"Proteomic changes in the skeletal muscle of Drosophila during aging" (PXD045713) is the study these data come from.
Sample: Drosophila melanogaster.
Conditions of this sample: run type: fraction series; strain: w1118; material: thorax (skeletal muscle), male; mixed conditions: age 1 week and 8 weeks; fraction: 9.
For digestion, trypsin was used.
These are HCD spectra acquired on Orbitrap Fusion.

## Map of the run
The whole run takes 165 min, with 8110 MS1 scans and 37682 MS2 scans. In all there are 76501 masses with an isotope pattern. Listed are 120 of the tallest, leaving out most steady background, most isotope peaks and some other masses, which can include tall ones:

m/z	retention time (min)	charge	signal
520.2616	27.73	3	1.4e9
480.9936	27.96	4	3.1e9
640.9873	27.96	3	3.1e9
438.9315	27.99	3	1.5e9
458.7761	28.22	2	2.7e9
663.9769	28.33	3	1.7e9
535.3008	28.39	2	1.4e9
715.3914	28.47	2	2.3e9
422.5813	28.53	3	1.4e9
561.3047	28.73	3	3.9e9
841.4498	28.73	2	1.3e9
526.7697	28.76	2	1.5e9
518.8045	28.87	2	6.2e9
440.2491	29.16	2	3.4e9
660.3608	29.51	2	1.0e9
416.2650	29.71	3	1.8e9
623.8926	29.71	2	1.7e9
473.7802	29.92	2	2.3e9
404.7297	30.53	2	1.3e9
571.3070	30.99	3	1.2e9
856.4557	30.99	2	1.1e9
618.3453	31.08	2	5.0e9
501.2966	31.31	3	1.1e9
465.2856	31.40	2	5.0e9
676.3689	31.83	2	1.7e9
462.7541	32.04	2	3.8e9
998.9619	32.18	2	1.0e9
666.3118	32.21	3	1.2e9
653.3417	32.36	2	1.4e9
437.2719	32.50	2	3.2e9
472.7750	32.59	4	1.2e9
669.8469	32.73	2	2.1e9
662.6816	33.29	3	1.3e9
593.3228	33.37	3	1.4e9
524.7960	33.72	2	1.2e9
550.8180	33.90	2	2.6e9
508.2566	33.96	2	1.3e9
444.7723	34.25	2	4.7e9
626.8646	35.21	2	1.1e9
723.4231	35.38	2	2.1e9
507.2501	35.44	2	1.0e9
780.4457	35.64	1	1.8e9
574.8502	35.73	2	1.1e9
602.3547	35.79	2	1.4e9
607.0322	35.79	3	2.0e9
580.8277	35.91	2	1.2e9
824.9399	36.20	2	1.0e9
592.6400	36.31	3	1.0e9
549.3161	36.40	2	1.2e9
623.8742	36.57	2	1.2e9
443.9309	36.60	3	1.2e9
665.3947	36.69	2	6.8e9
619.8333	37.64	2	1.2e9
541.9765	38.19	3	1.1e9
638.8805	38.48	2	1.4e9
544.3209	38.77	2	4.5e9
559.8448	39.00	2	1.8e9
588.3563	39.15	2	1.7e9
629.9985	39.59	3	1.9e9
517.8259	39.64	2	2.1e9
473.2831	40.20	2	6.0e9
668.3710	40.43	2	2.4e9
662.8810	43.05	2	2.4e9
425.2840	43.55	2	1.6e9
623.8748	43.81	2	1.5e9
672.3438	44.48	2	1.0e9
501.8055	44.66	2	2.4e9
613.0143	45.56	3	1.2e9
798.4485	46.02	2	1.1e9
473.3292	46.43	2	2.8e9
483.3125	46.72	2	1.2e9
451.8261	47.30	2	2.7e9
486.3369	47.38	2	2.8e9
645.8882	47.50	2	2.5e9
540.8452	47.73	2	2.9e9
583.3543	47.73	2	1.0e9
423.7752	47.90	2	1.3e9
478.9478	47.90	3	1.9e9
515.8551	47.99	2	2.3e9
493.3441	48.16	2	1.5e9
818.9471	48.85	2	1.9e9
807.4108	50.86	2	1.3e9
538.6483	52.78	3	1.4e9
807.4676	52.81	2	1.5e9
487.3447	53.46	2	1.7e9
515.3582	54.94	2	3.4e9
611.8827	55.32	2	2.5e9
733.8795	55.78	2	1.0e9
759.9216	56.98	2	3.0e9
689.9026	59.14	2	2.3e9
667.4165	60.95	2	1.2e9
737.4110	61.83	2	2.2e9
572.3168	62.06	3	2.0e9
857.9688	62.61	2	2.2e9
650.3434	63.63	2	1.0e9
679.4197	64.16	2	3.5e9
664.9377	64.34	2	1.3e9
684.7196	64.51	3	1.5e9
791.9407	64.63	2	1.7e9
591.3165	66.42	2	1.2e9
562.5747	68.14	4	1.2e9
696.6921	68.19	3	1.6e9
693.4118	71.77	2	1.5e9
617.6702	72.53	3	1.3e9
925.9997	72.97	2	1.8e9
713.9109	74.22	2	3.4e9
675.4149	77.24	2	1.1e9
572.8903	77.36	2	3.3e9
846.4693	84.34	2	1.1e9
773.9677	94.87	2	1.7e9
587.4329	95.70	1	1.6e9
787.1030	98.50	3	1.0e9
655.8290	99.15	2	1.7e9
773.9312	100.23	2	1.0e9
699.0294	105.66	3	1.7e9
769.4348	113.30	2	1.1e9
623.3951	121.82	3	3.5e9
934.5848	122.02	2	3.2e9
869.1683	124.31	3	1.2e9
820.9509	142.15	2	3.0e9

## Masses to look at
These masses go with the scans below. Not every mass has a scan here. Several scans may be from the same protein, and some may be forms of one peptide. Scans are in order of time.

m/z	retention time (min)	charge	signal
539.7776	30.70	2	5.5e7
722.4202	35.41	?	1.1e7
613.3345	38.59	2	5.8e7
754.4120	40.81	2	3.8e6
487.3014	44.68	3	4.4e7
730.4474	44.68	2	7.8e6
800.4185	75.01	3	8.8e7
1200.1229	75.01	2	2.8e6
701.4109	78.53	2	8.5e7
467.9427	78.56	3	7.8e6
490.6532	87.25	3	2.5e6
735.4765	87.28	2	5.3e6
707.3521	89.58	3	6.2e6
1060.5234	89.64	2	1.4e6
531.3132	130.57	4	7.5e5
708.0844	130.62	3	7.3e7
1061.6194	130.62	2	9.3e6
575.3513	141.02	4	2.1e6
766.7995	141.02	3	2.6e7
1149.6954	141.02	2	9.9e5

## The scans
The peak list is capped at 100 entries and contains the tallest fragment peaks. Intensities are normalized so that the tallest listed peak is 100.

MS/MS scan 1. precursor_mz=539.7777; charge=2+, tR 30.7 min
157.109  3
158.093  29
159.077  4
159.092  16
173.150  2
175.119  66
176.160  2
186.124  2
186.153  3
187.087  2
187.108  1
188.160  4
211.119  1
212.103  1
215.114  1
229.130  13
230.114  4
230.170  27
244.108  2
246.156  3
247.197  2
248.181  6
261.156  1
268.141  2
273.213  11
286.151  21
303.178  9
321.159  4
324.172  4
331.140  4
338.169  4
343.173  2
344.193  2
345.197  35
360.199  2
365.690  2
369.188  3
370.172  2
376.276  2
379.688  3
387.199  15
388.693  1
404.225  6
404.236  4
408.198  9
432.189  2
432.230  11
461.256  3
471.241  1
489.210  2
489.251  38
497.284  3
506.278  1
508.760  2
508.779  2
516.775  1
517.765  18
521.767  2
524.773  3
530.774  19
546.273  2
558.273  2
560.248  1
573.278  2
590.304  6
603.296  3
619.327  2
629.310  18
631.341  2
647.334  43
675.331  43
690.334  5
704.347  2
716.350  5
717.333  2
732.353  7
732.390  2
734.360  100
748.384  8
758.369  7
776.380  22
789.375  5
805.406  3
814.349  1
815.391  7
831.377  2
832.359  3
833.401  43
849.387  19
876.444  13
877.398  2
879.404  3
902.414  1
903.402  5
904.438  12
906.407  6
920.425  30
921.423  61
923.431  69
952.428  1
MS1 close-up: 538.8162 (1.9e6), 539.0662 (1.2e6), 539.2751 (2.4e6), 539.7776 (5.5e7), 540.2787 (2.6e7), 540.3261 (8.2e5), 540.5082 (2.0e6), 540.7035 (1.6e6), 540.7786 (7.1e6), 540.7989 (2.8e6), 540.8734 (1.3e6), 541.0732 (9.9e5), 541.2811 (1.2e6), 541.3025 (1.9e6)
Potential peptides: {"[TMT6plex]-DSGWTGAR": "firm"}
Ions assigned: {"y1-H2O": 157.109, "y1-NH3": 158.093, "int. TG": 159.077, "imm. W": 159.092, "y1": 175.119, "int. TGA-H2O": 212.103, "y2-NH3": 229.130, "int. TGA": 230.114, "intact tag": 230.170, "int. GW": 244.108, "y2": 246.156, "y3-NH3": 286.151, "y3": 303.178, "int. SGW": 331.140, "b1": 345.197, "y4-NH3": 387.199, "y4": 404.225, "a2": 404.236, "int. SGWT": 432.189, "b2": 432.230, "a3": 461.256, "b3-H2O": 471.241, "b3": 489.251, "precursor-H2O^2": 530.774, "y5-NH3": 573.278, "y5": 590.304, "y6-H2O": 629.310, "a4": 647.334, "b4": 675.331, "y7-H2O": 716.350, "y7-NH3": 717.333, "y7": 734.360, "a5": 748.384, "b5-H2O": 758.369, "b5": 776.380, "a6": 805.406, "b6-H2O": 815.391, "b6": 833.401, "a7": 876.444, "b7": 904.438}

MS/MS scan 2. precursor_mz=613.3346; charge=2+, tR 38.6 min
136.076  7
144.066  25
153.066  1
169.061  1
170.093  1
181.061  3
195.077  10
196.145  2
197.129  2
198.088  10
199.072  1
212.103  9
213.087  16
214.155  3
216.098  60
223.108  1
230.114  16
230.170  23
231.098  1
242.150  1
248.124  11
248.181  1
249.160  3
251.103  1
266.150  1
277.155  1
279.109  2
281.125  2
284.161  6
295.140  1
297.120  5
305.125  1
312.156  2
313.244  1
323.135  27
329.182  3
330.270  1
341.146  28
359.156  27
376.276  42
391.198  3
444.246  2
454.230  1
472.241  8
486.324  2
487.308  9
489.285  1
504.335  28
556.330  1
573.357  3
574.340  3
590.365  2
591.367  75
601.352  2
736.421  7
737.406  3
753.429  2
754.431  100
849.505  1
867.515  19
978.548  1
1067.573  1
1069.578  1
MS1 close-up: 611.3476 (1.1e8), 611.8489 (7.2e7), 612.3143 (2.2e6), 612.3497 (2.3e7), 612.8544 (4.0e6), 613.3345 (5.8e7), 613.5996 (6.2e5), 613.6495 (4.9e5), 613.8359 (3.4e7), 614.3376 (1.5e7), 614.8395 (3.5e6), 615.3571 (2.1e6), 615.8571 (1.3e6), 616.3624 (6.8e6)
Potential peptides: {"[Acetyl]-TSQIYSQK[TMT6plex]": "firm"}
Ions assigned: {"imm. Y": 136.076, "b1": 144.066, "int. SQ-H2O": 198.088, "b2-H2O": 213.087, "int. QI-CO": 214.155, "int. SQ": 216.098, "int. YS-CO": 223.108, "intact tag": 230.170, "b2": 231.098, "int. QI": 242.150, "int. IY-CO": 249.160, "int. YS": 251.103, "int. IY": 277.155, "int. SQI": 329.182, "b3-H2O": 341.146, "b3": 359.156, "y1": 376.276, "a4": 444.246, "b4-H2O": 454.230, "b4": 472.241, "y2-H2O": 486.324, "y2-NH3": 487.308, "y6-H2O^2": 489.285, "y2": 504.335, "y3-H2O": 573.357, "y3-NH3": 574.340, "y3": 591.367, "y4-H2O": 736.421, "y4-NH3": 737.406, "y4": 754.431, "y5-H2O": 849.505, "y5": 867.515, "y6-NH3": 978.548}

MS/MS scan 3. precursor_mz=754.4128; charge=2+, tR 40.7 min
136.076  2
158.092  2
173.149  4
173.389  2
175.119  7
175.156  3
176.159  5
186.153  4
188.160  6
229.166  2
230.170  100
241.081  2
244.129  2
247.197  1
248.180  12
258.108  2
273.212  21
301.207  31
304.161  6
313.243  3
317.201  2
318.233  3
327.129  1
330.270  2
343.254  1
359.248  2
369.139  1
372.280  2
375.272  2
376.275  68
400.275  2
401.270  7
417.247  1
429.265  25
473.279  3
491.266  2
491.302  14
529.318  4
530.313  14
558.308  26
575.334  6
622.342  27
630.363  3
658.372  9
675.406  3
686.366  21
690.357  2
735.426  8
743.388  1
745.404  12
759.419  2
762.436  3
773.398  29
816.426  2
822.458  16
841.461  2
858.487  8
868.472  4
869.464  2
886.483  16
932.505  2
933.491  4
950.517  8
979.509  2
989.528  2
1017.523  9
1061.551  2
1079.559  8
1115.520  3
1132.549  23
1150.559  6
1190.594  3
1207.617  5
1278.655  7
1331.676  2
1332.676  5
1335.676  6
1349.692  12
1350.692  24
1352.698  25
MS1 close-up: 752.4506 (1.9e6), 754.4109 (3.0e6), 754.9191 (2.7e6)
Potential peptides: {"[TMT6plex]-AQEQSIMDK[TMT6plex]": "firm"}
Ions assigned: {"intact tag": 230.170, "int. QE": 258.108, "a1": 273.212, "b1": 301.207, "y1-NH3": 359.248, "y1": 376.275, "a2": 401.270, "b2": 429.265, "y2": 491.302, "a3": 530.313, "b3": 558.308, "y3": 622.342, "a4": 658.372, "b4": 686.366, "y4": 735.426, "precursor-H2O^2": 745.404, "b5": 773.398, "y5": 822.458, "a6": 858.487, "b6-H2O": 868.472, "b6": 886.483, "y6-H2O": 932.505, "y6-NH3": 933.491, "y6": 950.517, "a7": 989.528, "b7": 1017.523, "y7-H2O": 1061.551, "y7": 1079.559, "b8-NH3": 1115.520, "b8": 1132.549, "y8-NH3": 1190.594, "y8": 1207.617}

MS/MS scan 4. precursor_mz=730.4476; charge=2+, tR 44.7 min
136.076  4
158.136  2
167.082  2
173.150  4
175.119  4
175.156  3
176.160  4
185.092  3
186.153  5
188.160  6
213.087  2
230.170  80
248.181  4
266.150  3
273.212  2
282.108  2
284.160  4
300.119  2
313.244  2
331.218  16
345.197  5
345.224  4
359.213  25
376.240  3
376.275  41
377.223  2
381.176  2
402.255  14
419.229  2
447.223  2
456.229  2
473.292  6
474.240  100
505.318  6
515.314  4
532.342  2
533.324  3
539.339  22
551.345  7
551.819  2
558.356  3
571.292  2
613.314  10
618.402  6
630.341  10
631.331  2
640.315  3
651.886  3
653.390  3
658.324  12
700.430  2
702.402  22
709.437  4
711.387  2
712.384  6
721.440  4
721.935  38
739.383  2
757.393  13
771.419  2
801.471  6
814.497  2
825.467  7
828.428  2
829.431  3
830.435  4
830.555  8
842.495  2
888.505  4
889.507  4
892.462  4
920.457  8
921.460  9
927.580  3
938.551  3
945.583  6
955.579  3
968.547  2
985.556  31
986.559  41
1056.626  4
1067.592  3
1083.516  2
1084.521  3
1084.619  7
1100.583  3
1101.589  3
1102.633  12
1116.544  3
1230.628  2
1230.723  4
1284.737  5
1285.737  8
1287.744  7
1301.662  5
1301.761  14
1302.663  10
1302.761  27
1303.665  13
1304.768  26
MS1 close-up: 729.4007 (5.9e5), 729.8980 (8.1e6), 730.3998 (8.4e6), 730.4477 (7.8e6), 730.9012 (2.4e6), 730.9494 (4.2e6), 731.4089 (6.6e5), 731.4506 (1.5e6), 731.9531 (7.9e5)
Potential peptides: {"[TMT6plex]-ERDVLLEK[TMT6plex]": "good"}
Ions assigned: {"intact tag": 230.170, "a1": 331.218, "b1": 359.213, "y1": 376.275, "y6^2": 473.292, "y2": 505.318, "b2": 515.314, "y7^2": 551.345, "b3-NH3": 613.314, "y3": 618.402, "b3": 630.341, "b4-NH3": 712.384, "precursor-H2O^2": 721.440, "precursor-NH3^2": 721.935, "a5": 814.497, "b5-NH3": 825.467, "y5": 830.555, "b5": 842.495, "y6-H2O": 927.580, "b6-NH3": 938.551, "y6": 945.583, "b6": 955.579, "a7": 1056.626, "b7-NH3": 1067.592, "b7": 1084.619}
Likely co-fragmented peptide: [TMT6plex]-EDPSVYYK[TMT6plex]/2 at m/z 729.90, with b2 474.240, y2 539.339, b3 571.292, b4 658.324, y3 702.402, b5 757.393, y4 801.471, y5 888.505, b6 920.457, y6 985.556, b7 1083.516, y7 1100.583

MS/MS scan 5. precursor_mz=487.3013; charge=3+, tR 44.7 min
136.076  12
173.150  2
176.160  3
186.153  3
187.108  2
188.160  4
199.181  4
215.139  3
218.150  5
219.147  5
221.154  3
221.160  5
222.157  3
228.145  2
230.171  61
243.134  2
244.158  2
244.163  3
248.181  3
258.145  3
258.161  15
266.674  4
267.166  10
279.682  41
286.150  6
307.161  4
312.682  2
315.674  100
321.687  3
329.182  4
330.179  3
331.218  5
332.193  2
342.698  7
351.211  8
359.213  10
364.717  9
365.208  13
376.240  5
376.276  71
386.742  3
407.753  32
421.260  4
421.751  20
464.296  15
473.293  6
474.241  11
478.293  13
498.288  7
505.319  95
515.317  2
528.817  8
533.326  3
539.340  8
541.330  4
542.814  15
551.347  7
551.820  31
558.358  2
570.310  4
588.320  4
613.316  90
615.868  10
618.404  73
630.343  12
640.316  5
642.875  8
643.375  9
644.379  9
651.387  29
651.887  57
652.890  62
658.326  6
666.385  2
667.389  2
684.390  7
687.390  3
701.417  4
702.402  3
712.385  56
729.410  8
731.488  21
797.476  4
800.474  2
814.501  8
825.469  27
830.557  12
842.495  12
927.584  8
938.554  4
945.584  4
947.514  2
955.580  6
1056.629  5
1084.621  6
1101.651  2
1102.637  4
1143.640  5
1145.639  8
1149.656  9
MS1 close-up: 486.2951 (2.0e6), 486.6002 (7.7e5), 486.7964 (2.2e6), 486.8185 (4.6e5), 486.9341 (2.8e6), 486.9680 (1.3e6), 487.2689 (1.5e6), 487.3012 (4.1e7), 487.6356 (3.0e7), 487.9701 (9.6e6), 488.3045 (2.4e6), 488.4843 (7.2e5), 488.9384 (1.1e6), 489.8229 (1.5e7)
The same neutral mass as scan 4, in a different charge state and at about the same time. Shared peaks include that scan's b7, y1, y2, y3, y5, y6, y6^2 and y7^2.
Potential peptides: {"[TMT6plex]-ERDVLLEK[TMT6plex]": "firm"}
Ions assigned: {"int. LE-CO": 215.139, "intact tag": 230.171, "int. LE": 243.134, "y2-H2O^2": 244.158, "b2^2": 258.161, "b3-NH3^2": 307.161, "b3^2": 315.674, "a1": 331.218, "b1": 359.213, "b4^2": 365.208, "y1": 376.276, "b5^2": 421.751, "y6^2": 473.293, "b6^2": 478.293, "b2-NH3": 498.288, "y2": 505.319, "b2": 515.317, "b7^2": 542.814, "y7^2": 551.347, "b3-NH3": 613.316, "y3": 618.404, "b3": 630.343, "a4": 701.417, "b4-NH3": 712.385, "b4": 729.410, "y4": 731.488, "a5": 814.501, "b5-NH3": 825.469, "y5": 830.557, "b5": 842.495, "a6": 927.584, "b6-NH3": 938.554, "y6": 945.584, "b6": 955.580, "a7": 1056.629, "b7": 1084.621}

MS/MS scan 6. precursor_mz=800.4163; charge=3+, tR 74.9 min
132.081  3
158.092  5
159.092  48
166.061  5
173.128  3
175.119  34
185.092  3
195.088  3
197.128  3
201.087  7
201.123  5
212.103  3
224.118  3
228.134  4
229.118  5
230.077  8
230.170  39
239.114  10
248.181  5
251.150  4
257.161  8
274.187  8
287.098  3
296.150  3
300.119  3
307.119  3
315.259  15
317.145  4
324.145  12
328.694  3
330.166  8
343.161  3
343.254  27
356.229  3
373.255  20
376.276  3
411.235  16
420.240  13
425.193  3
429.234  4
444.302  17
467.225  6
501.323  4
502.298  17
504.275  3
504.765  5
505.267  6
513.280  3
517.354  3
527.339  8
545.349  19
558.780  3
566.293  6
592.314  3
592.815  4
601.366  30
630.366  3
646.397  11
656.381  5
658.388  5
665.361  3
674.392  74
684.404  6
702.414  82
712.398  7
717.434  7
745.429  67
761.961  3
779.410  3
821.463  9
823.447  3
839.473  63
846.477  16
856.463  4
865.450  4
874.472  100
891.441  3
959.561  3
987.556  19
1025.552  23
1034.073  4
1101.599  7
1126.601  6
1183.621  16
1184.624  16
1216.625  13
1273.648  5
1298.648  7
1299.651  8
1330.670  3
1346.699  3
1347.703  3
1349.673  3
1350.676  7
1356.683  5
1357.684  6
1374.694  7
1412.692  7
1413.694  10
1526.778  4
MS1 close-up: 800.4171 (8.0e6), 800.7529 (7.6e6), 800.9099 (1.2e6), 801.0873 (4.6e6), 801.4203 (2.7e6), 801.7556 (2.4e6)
Potential peptides: {"[TMT6plex]-ITTEAELNDGTWHTVEVVR": "firm"}
Ions assigned: {"y1-NH3": 158.092, "imm. W": 159.092, "int. TV-CO": 173.128, "y1": 175.119, "int. EA": 201.087, "int. TV": 201.123, "int. LN": 228.134, "int. VE": 229.118, "int. ND": 230.077, "intact tag": 230.170, "int. HT": 239.114, "y2-NH3": 257.161, "y2": 274.187, "int. NDG": 287.098, "int. WH-CO": 296.150, "a1": 315.259, "int. WH": 324.145, "int. TVE": 330.166, "int. LND": 343.161, "b1": 343.254, "y3-NH3": 356.229, "y3": 373.255, "y7-H2O^2": 411.235, "y7^2": 420.240, "int. TWH": 425.193, "int. TVEV": 429.234, "b2": 444.302, "int. HTVE": 467.225, "y4": 502.298, "y8-H2O^2": 504.275, "y8-NH3^2": 504.765, "y8-NH3^2 M+1": 505.267, "y8^2": 513.280, "a3": 517.354, "b3-H2O": 527.339, "b3": 545.349, "y10^2": 592.314, "y10^2 M+1": 592.815, "y5": 601.366, "a4": 646.397, "b4-H2O": 656.381, "b4": 674.392, "y6-H2O": 684.404, "y6": 702.414, "a5": 717.434, "b5": 745.429, "y7-H2O": 821.463, "y7": 839.473, "a6": 846.477, "b6-H2O": 856.463, "b6": 874.472, "a7": 959.561, "b7": 987.556, "y8": 1025.552, "b8": 1101.599, "y9": 1126.601, "y10": 1183.621, "y10 M+1": 1184.624, "b9": 1216.625, "b10": 1273.648, "y11": 1298.648, "y11 M+1": 1299.651, "a11": 1346.699, "a11 M+1": 1347.703, "b11-H2O": 1356.683, "b11-H2O M+1": 1357.684, "b11": 1374.694, "y12": 1412.692, "y12 M+1": 1413.694}

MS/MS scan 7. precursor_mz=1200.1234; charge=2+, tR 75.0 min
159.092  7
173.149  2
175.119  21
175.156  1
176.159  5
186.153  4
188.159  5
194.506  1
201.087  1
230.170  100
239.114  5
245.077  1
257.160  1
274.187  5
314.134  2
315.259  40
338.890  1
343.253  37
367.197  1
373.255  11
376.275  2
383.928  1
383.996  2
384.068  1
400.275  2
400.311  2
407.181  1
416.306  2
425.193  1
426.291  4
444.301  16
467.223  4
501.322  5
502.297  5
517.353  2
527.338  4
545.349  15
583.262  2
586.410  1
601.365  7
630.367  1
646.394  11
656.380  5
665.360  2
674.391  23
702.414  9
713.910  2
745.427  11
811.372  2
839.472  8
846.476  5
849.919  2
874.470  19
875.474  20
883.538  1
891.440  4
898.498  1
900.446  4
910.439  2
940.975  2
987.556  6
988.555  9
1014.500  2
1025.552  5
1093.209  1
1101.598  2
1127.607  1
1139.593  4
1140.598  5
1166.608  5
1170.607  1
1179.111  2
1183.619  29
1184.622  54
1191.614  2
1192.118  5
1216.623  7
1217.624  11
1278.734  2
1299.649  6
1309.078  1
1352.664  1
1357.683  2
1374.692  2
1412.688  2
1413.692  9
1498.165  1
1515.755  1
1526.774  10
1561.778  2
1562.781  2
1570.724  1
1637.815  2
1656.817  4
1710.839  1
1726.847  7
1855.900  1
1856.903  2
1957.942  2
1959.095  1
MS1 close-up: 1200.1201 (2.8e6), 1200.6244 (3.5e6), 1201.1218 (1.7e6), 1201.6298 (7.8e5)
Same neutral mass as scan 6, in a different charge state and at about the same time. Recurring here: that scan's y3, y4, y5, y6, y7, y8, y10 and y12.
Potential peptides: {"[TMT6plex]-ITTEAELNDGTWHTVEVVR": "firm"}
Ions assigned: {"imm. W": 159.092, "y1": 175.119, "int. EA": 201.087, "intact tag": 230.170, "int. HT": 239.114, "y2-NH3": 257.160, "y2": 274.187, "a1": 315.259, "b1": 343.253, "y3": 373.255, "int. TWH-H2O": 407.181, "a2": 416.306, "int. TWH": 425.193, "b2-H2O": 426.291, "b2": 444.301, "int. HTVE": 467.223, "y4": 502.297, "a3": 517.353, "b3-H2O": 527.338, "b3": 545.349, "y5": 601.365, "a4": 646.394, "b4-H2O": 656.380, "b4": 674.391, "y6": 702.414, "b5": 745.427, "y7": 839.472, "a6": 846.476, "b6": 874.470, "b6 M+1": 875.474, "b7": 987.556, "y8": 1025.552, "b8": 1101.598, "y10": 1183.619, "precursor-NH3^2": 1191.614, "precursor-NH3^2 M+1": 1192.118, "b9": 1216.623, "b11": 1374.692, "y12": 1412.688}

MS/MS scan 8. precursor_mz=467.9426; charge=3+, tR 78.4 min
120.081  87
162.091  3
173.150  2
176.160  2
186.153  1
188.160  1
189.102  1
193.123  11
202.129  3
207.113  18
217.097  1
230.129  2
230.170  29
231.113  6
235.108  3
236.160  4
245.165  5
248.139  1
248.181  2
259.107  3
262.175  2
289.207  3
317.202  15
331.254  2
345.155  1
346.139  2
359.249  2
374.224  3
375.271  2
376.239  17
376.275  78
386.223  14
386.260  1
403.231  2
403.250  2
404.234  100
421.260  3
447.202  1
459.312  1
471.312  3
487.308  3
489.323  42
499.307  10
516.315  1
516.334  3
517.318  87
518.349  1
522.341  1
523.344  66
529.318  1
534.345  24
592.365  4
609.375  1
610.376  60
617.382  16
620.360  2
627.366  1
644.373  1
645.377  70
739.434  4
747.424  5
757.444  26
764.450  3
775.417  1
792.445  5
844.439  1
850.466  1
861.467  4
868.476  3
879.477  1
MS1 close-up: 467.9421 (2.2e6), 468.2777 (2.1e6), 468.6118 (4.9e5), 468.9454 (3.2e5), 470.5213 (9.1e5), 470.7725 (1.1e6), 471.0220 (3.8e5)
Potential peptides: {"[TMT6plex]-SSIQFSFK[TMT6plex]": "firm"}
Ions assigned: {"imm. F": 120.081, "int. FS-CO": 207.113, "int. FS-H2O": 217.097, "intact tag": 230.170, "int. FS": 235.108, "y2^2": 262.175, "a1": 289.207, "b1": 317.202, "y1-NH3": 359.249, "a2": 376.239, "y1": 376.275, "b2-H2O": 386.223, "b2": 404.234, "a3": 489.323, "b3-H2O": 499.307, "b3": 517.318, "y2": 523.344, "y3-H2O": 592.365, "y3": 610.376, "a4": 617.382, "b4-H2O": 627.366, "b4": 645.377, "y4-H2O": 739.434, "y4": 757.444, "a5": 764.450, "b5-NH3": 775.417, "b5": 792.445, "b6-H2O": 861.467, "y5-NH3": 868.476, "b6": 879.477}

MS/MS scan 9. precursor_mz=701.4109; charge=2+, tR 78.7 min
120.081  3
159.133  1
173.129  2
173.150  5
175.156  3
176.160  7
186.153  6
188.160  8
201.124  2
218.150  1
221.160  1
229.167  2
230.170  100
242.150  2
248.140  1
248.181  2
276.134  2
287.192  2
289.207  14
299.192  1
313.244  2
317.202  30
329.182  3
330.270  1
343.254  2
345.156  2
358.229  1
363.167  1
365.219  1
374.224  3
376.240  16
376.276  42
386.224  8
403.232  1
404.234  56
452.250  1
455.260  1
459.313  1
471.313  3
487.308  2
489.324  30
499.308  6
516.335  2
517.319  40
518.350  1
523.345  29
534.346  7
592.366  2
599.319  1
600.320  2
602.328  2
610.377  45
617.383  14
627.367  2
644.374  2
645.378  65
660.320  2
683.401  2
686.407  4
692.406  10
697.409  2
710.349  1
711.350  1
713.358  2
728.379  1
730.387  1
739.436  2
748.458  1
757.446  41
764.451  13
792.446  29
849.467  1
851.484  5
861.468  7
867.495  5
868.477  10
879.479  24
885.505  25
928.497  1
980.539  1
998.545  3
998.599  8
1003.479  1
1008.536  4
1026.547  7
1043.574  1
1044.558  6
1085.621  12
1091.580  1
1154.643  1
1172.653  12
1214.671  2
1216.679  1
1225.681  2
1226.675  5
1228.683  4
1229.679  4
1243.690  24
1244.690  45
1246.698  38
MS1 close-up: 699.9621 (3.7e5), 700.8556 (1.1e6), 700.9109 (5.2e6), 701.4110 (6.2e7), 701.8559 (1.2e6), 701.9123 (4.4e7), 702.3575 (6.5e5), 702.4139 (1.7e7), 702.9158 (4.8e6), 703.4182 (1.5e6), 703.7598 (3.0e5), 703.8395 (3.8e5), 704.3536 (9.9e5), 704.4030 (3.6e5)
Same neutral mass as scan 8, in a different charge state and at about the same time. Shared peaks include that scan's b3, b4, b5, b6, y1, y2, y3 and y4.
Potential peptides: {"[TMT6plex]-SSIQFSFK[TMT6plex]": "firm"}
Ions assigned: {"imm. F": 120.081, "int. SI-CO": 173.129, "int. SI": 201.124, "intact tag": 230.170, "int. IQ": 242.150, "int. QF-CO": 248.140, "int. QF": 276.134, "a1": 289.207, "b1": 317.202, "int. SIQ": 329.182, "int. QFS-H2O": 345.156, "int. QFS": 363.167, "a2": 376.240, "y1": 376.276, "b2-H2O": 386.224, "b2": 404.234, "a3": 489.324, "b3-H2O": 499.308, "b3": 517.319, "y2": 523.345, "y3-H2O": 592.366, "y3": 610.377, "a4": 617.383, "b4-H2O": 627.367, "b4": 645.378, "precursor-H2O^2": 692.406, "y4-H2O": 739.436, "y4": 757.446, "a5": 764.451, "b5": 792.446, "a6": 851.484, "b6-H2O": 861.468, "y5-H2O": 867.495, "y5-NH3": 868.477, "b6": 879.479, "y5": 885.505, "b7-H2O": 1008.536, "b7": 1026.547, "y7": 1085.621}

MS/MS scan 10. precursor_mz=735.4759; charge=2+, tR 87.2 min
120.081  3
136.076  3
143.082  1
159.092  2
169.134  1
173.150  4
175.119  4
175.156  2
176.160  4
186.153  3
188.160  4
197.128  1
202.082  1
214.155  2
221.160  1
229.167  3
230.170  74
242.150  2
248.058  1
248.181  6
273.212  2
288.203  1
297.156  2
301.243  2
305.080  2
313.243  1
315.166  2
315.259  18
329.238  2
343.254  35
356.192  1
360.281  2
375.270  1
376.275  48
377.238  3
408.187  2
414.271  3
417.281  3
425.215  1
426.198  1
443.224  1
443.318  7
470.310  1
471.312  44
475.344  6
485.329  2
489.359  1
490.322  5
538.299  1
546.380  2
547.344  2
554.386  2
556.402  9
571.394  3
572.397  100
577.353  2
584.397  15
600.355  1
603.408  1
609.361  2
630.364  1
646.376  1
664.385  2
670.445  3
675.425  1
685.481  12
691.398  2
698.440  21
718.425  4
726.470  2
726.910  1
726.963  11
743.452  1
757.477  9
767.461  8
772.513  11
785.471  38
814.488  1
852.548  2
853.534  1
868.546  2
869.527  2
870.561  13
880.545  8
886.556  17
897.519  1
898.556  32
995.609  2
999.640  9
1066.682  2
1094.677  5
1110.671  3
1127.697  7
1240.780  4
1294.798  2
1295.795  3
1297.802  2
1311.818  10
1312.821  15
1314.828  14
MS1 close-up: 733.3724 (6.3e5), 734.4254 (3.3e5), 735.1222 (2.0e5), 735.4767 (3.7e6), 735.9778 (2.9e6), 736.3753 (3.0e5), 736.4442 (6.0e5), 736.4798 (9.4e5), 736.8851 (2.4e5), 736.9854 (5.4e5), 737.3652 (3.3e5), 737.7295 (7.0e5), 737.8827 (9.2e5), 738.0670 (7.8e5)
Potential peptides: {"[TMT6plex]-LQINSLPVK[TMT6plex]": "firm"}
Ions assigned: {"int. PV-CO": 169.134, "int. PV": 197.128, "int. NS": 202.082, "int. QI-CO": 214.155, "intact tag": 230.170, "int. QI": 242.150, "int. INS-H2O": 297.156, "int. INS": 315.166, "a1": 315.259, "b1": 343.254, "int. QIN": 356.192, "y1": 376.275, "int. QINS": 443.224, "a2": 443.318, "b2": 471.312, "y2": 475.344, "y3-H2O": 554.386, "a3": 556.402, "y3": 572.397, "b3": 584.397, "a4": 670.445, "y4": 685.481, "b4": 698.440, "precursor-H2O^2": 726.470, "precursor-NH3^2": 726.963, "a5": 757.477, "b5-H2O": 767.461, "y5": 772.513, "b5": 785.471, "y6-H2O": 868.546, "y6-NH3": 869.527, "a6": 870.561, "b6-H2O": 880.545, "y6": 886.556, "b6": 898.556, "b7": 995.609, "y7": 999.640, "a8": 1066.682, "b8": 1094.677, "y8-NH3": 1110.671, "y8": 1127.697}

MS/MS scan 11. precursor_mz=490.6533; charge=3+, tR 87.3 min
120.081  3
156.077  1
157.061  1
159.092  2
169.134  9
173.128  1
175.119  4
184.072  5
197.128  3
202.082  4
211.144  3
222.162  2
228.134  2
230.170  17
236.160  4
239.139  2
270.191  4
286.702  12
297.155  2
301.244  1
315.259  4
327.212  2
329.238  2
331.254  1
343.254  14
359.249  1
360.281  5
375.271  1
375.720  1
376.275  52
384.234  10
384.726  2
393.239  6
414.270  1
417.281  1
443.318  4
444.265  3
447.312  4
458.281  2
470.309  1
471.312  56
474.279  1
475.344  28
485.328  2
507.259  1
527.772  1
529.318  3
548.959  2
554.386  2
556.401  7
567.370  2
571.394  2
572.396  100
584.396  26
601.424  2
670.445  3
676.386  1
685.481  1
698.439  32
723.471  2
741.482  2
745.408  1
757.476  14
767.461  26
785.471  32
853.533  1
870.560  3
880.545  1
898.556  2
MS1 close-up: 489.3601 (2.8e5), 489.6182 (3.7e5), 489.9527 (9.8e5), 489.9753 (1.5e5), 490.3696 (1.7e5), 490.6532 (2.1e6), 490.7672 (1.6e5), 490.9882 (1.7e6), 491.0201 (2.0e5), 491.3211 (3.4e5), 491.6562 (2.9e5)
The same neutral mass as scan 10, at another charge and at about the same time. Recurring here: scan 10's b3, b4, b5, b6, y1, y2, y3 and y4.
Potential peptides: {"[TMT6plex]-LQINSLPVK[TMT6plex]": "firm"}
Ions assigned: {"int. PV-CO": 169.134, "int. NS-H2O": 184.072, "int. PV": 197.128, "int. NS": 202.082, "int. LP": 211.144, "int. IN": 228.134, "intact tag": 230.170, "y3^2": 286.702, "a1": 315.259, "b1": 343.254, "y1-NH3": 359.249, "y1": 376.275, "a2": 443.318, "b2": 471.312, "y2": 475.344, "y3-H2O": 554.386, "a3": 556.401, "b3-NH3": 567.370, "y3": 572.396, "b3": 584.396, "a4": 670.445, "y4": 685.481, "b4": 698.439, "a5": 757.476, "b5-H2O": 767.461, "b5": 785.471, "a6": 870.560, "b6-H2O": 880.545, "b6": 898.556}

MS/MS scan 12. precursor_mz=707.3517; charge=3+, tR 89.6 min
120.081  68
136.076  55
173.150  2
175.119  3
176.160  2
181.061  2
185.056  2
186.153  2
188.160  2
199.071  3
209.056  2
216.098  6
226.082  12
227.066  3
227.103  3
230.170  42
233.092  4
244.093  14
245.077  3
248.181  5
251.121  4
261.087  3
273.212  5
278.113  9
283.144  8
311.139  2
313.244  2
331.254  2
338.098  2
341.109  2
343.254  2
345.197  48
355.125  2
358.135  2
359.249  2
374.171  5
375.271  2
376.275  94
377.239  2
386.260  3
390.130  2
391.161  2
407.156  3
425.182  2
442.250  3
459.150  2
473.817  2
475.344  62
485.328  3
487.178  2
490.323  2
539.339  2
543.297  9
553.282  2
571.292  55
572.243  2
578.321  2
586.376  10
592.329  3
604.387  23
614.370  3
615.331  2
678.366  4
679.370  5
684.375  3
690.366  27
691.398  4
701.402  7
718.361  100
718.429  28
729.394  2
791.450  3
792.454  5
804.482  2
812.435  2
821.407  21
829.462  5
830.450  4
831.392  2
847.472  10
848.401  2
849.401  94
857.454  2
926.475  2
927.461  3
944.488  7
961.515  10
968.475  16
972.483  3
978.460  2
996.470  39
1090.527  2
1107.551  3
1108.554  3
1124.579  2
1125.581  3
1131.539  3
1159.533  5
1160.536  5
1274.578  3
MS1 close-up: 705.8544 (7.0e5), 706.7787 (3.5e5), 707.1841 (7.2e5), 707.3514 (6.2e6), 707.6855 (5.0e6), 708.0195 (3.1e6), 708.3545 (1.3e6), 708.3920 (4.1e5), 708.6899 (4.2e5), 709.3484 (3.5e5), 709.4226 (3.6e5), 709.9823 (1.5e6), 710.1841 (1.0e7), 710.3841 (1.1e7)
Potential peptides: {"[TMT6plex]-DPEFMFYNENEVK[TMT6plex]": "firm"}
Ions assigned: {"imm. F": 120.081, "imm. Y": 136.076, "int. NE-CO": 216.098, "int. NE-H2O": 226.082, "int. PE": 227.103, "intact tag": 230.170, "int. NE": 244.093, "int. YN": 278.113, "int. FY-CO": 283.144, "int. FY": 311.139, "b1": 345.197, "int. NEN": 358.135, "y1-NH3": 359.249, "int. PEF": 374.171, "y1": 376.275, "int. YNE": 407.156, "int. FYN": 425.182, "b2": 442.250, "y2": 475.344, "int. NENE": 487.178, "a3": 543.297, "b3-H2O": 553.282, "b3": 571.292, "y3-H2O": 586.376, "y3": 604.387, "a4": 690.366, "y4-NH3": 701.402, "b4": 718.361, "y4": 718.429, "a5": 821.407, "y5-H2O": 829.462, "y5-NH3": 830.450, "b5-H2O": 831.392, "y5": 847.472, "b5": 849.401, "y6-NH3": 944.488, "y6": 961.515, "a6": 968.475, "b6-H2O": 978.460, "b6": 996.470, "y7-NH3": 1107.551, "y7-NH3 M+1": 1108.554, "y7": 1124.579, "y7 M+1": 1125.581, "a7": 1131.539, "b7": 1159.533, "b7 M+1": 1160.536}

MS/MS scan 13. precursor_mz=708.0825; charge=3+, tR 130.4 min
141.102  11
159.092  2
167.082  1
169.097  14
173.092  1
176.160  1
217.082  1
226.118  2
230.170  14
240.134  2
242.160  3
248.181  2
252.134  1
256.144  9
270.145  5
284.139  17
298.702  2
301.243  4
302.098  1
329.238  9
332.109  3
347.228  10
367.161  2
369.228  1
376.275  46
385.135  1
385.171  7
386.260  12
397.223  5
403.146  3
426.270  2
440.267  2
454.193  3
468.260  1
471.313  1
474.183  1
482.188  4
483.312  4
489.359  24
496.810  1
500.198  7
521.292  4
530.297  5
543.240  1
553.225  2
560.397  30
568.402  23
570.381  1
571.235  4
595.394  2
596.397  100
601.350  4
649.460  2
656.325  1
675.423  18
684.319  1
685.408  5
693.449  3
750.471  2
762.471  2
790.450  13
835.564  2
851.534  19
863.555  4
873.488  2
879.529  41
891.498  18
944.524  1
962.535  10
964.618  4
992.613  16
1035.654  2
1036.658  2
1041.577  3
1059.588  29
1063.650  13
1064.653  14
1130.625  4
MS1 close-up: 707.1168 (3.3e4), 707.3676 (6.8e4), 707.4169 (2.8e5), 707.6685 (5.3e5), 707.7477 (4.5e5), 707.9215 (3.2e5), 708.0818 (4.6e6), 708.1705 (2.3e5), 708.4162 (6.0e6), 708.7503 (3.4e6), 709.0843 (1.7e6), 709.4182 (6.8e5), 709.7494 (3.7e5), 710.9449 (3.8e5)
Potential peptides: {"[TMT6plex]-VGPLPWLAPATDDAIK[TMT6plex]": "firm"}
Ions assigned: {"int. AP-CO": 141.102, "imm. W": 159.092, "int. AP": 169.097, "int. AT": 173.092, "int. TD": 217.082, "intact tag": 230.170, "int. APA": 240.134, "int. PAT-H2O": 252.134, "int. PW-CO": 256.144, "int. PAT": 270.145, "int. PW": 284.139, "a1": 301.243, "int. DDA": 302.098, "b1": 329.238, "int. TDD": 332.109, "y1": 376.275, "int. PATD": 385.171, "b2": 386.260, "int. LPW": 397.223, "int. ATDD": 403.146, "int. PWLA": 468.260, "b3": 483.312, "y2": 489.359, "int. PATDD": 500.198, "y8-H2O^2": 521.292, "y8^2": 530.297, "y3": 560.397, "a4": 568.402, "int. PATDDA": 571.235, "b4": 596.397, "y4": 675.423, "b5": 693.449, "y5": 790.450, "a6": 851.534, "y6-H2O": 873.488, "b6": 879.529, "y6": 891.498, "y7-H2O": 944.524, "y7": 962.535, "a7": 964.618, "b7": 992.613, "a8": 1035.654, "a8 M+1": 1036.658, "y8-H2O": 1041.577, "y8": 1059.588, "b8": 1063.650, "b8 M+1": 1064.653, "y9": 1130.625}

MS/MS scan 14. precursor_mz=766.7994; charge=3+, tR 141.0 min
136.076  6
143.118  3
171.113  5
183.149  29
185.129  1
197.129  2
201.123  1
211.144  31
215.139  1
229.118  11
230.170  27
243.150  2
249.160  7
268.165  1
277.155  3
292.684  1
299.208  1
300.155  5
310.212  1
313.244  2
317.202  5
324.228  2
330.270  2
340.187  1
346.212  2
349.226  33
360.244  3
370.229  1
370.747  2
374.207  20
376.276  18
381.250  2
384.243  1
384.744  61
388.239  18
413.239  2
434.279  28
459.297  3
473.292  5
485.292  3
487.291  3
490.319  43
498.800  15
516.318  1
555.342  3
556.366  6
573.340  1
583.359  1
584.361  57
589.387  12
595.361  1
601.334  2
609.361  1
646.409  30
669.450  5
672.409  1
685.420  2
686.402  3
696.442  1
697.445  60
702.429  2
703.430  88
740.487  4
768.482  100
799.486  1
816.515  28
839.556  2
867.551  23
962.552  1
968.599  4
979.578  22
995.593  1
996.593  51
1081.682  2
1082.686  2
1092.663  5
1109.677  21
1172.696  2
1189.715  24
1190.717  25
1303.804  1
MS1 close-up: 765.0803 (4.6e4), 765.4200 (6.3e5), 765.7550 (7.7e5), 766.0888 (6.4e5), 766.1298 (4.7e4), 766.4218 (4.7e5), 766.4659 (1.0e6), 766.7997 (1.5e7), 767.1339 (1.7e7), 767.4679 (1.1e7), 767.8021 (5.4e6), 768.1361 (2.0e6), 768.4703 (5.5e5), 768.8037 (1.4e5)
Potential peptides: {"[TMT6plex]-SAPVLAVELPIYLGGVNK[TMT6plex]": "firm"}
Ions assigned: {"imm. Y": 136.076, "int. AV-CO": 143.118, "int. AV": 171.113, "int. LP-CO": 183.149, "int. LA": 185.129, "int. PV": 197.129, "int. VE-CO": 201.123, "int. LP": 211.144, "int. VE": 229.118, "intact tag": 230.170, "int. IY-CO": 249.160, "int. APV": 268.165, "int. IY": 277.155, "int. AVE": 300.155, "int. PVL": 310.212, "b1": 317.202, "int. LPI": 324.228, "int. ELP": 340.187, "a2": 360.244, "b2-H2O": 370.229, "int. PIY": 374.207, "y1": 376.276, "int. APVL": 381.250, "b2": 388.239, "int. LAVE": 413.239, "y2-NH3": 473.292, "b3": 485.292, "int. LPIY": 487.291, "y2": 490.319, "a4": 556.366, "b4": 584.361, "y3": 589.387, "y9^2": 595.361, "int. PIYLGG": 601.334, "int. PVLAVE": 609.361, "y4": 646.409, "a5": 669.450, "y5-NH3": 686.402, "b5": 697.445, "y5": 703.430, "a6": 740.487, "b6": 768.482, "y6-NH3": 799.486, "y6": 816.515, "a7": 839.556, "b7": 867.551, "y7-NH3": 962.552, "a8": 968.599, "y7": 979.578, "b8": 996.593, "a9": 1081.682, "a9 M+1": 1082.686, "y8": 1092.663, "b9": 1109.677, "y9-NH3": 1172.696, "y9": 1189.715, "y9 M+1": 1190.717}

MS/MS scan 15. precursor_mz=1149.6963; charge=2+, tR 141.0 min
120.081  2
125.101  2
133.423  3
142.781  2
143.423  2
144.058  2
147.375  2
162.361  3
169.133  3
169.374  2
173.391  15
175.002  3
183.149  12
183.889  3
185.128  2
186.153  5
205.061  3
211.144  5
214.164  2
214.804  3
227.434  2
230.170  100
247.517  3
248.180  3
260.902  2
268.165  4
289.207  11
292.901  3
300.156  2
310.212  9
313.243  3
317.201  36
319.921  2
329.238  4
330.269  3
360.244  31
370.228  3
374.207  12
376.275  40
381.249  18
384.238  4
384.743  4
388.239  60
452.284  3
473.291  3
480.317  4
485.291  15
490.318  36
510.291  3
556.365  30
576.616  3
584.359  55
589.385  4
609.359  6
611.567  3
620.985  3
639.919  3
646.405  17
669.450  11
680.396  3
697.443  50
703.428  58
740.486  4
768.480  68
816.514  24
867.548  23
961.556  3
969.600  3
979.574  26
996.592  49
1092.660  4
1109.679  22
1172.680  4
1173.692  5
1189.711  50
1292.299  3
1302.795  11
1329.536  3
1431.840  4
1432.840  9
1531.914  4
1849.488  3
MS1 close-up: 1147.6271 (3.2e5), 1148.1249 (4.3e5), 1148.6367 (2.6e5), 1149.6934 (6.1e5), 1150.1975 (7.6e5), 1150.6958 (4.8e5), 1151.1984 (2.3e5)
Same neutral mass as scan 14, at another charge and at about the same time. Shared peaks include that scan's y2, y3, y4, y5, y6, y7, y8 and y9.
Potential peptides: {"[TMT6plex]-SAPVLAVELPIYLGGVNK[TMT6plex]": "firm"}
Ions assigned: {"int. LP-CO": 183.149, "int. LA": 185.128, "int. LP": 211.144, "intact tag": 230.170, "int. APV": 268.165, "a1": 289.207, "int. AVE": 300.156, "int. PVL": 310.212, "b1": 317.201, "a2": 360.244, "b2-H2O": 370.228, "int. PIY": 374.207, "y1": 376.275, "int. APVL": 381.249, "b2": 388.239, "y2-NH3": 473.291, "int. PVLAV": 480.317, "b3": 485.291, "y2": 490.318, "a4": 556.365, "b4": 584.359, "y3": 589.385, "int. PVLAVE": 609.359, "y4": 646.405, "a5": 669.450, "b5": 697.443, "y5": 703.428, "a6": 740.486, "b6": 768.480, "y6": 816.514, "b7": 867.548, "y7": 979.574, "b8": 996.592, "y8": 1092.660, "b9": 1109.679, "y9-NH3": 1172.680, "y9-NH3 M+1": 1173.692, "y9": 1189.711, "y10": 1302.795, "y11": 1431.840}

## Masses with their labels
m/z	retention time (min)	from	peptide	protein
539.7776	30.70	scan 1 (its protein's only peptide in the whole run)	[TMT6plex]-DSGWTGAR	Leucine carboxyl methyltransferase 1 (M9NF32) (rests on one peptide)
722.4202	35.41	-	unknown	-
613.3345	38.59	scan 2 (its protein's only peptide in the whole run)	[Acetyl]-TSQIYSQK[TMT6plex]	LD37882p1 (E1JGR4) (rests on one peptide)
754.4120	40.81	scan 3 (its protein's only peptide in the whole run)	[TMT6plex]-AQEQSIMDK[TMT6plex]	CstF64 (rests on one peptide)
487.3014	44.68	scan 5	[TMT6plex]-ERDVLLEK[TMT6plex]	LanA
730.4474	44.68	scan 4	[TMT6plex]-ERDVLLEK[TMT6plex]	LanA
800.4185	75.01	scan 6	[TMT6plex]-ITTEAELNDGTWHTVEVVR	LanA
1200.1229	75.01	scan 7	[TMT6plex]-ITTEAELNDGTWHTVEVVR	LanA
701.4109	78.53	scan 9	[TMT6plex]-SSIQFSFK[TMT6plex]	LanA
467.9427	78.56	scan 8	[TMT6plex]-SSIQFSFK[TMT6plex]	LanA
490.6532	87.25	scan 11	[TMT6plex]-LQINSLPVK[TMT6plex]	LanA
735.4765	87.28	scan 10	[TMT6plex]-LQINSLPVK[TMT6plex]	LanA
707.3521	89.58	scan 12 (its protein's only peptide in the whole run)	[TMT6plex]-DPEFMFYNENEVK[TMT6plex]	Nicalin (Q8MZ34) (rests on one peptide)
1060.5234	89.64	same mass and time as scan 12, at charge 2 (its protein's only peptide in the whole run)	[TMT6plex]-DPEFMFYNENEVK[TMT6plex]	Nicalin (Q8MZ34) (rests on one peptide)
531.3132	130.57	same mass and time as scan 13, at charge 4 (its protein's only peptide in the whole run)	[TMT6plex]-VGPLPWLAPATDDAIK[TMT6plex]	FeCh (rests on one peptide)
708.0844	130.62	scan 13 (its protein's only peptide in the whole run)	[TMT6plex]-VGPLPWLAPATDDAIK[TMT6plex]	FeCh (rests on one peptide)
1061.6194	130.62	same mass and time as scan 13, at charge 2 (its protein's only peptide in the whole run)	[TMT6plex]-VGPLPWLAPATDDAIK[TMT6plex]	FeCh (rests on one peptide)
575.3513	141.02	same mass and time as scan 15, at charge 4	[TMT6plex]-SAPVLAVELPIYLGGVNK[TMT6plex]	LanA
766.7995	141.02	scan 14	[TMT6plex]-SAPVLAVELPIYLGGVNK[TMT6plex]	LanA
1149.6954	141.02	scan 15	[TMT6plex]-SAPVLAVELPIYLGGVNK[TMT6plex]	LanA

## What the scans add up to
- Scans 4, 5, 6, 7, 8, 9, 10, 11, 14 and 15: 5 peptides of Laminin subunit alpha (LanA, Q00174). These scans cover residues 2865-2872, 2899-2906, 3360-3368, 3423-3441 and 3466-3483 of its 3712 residues.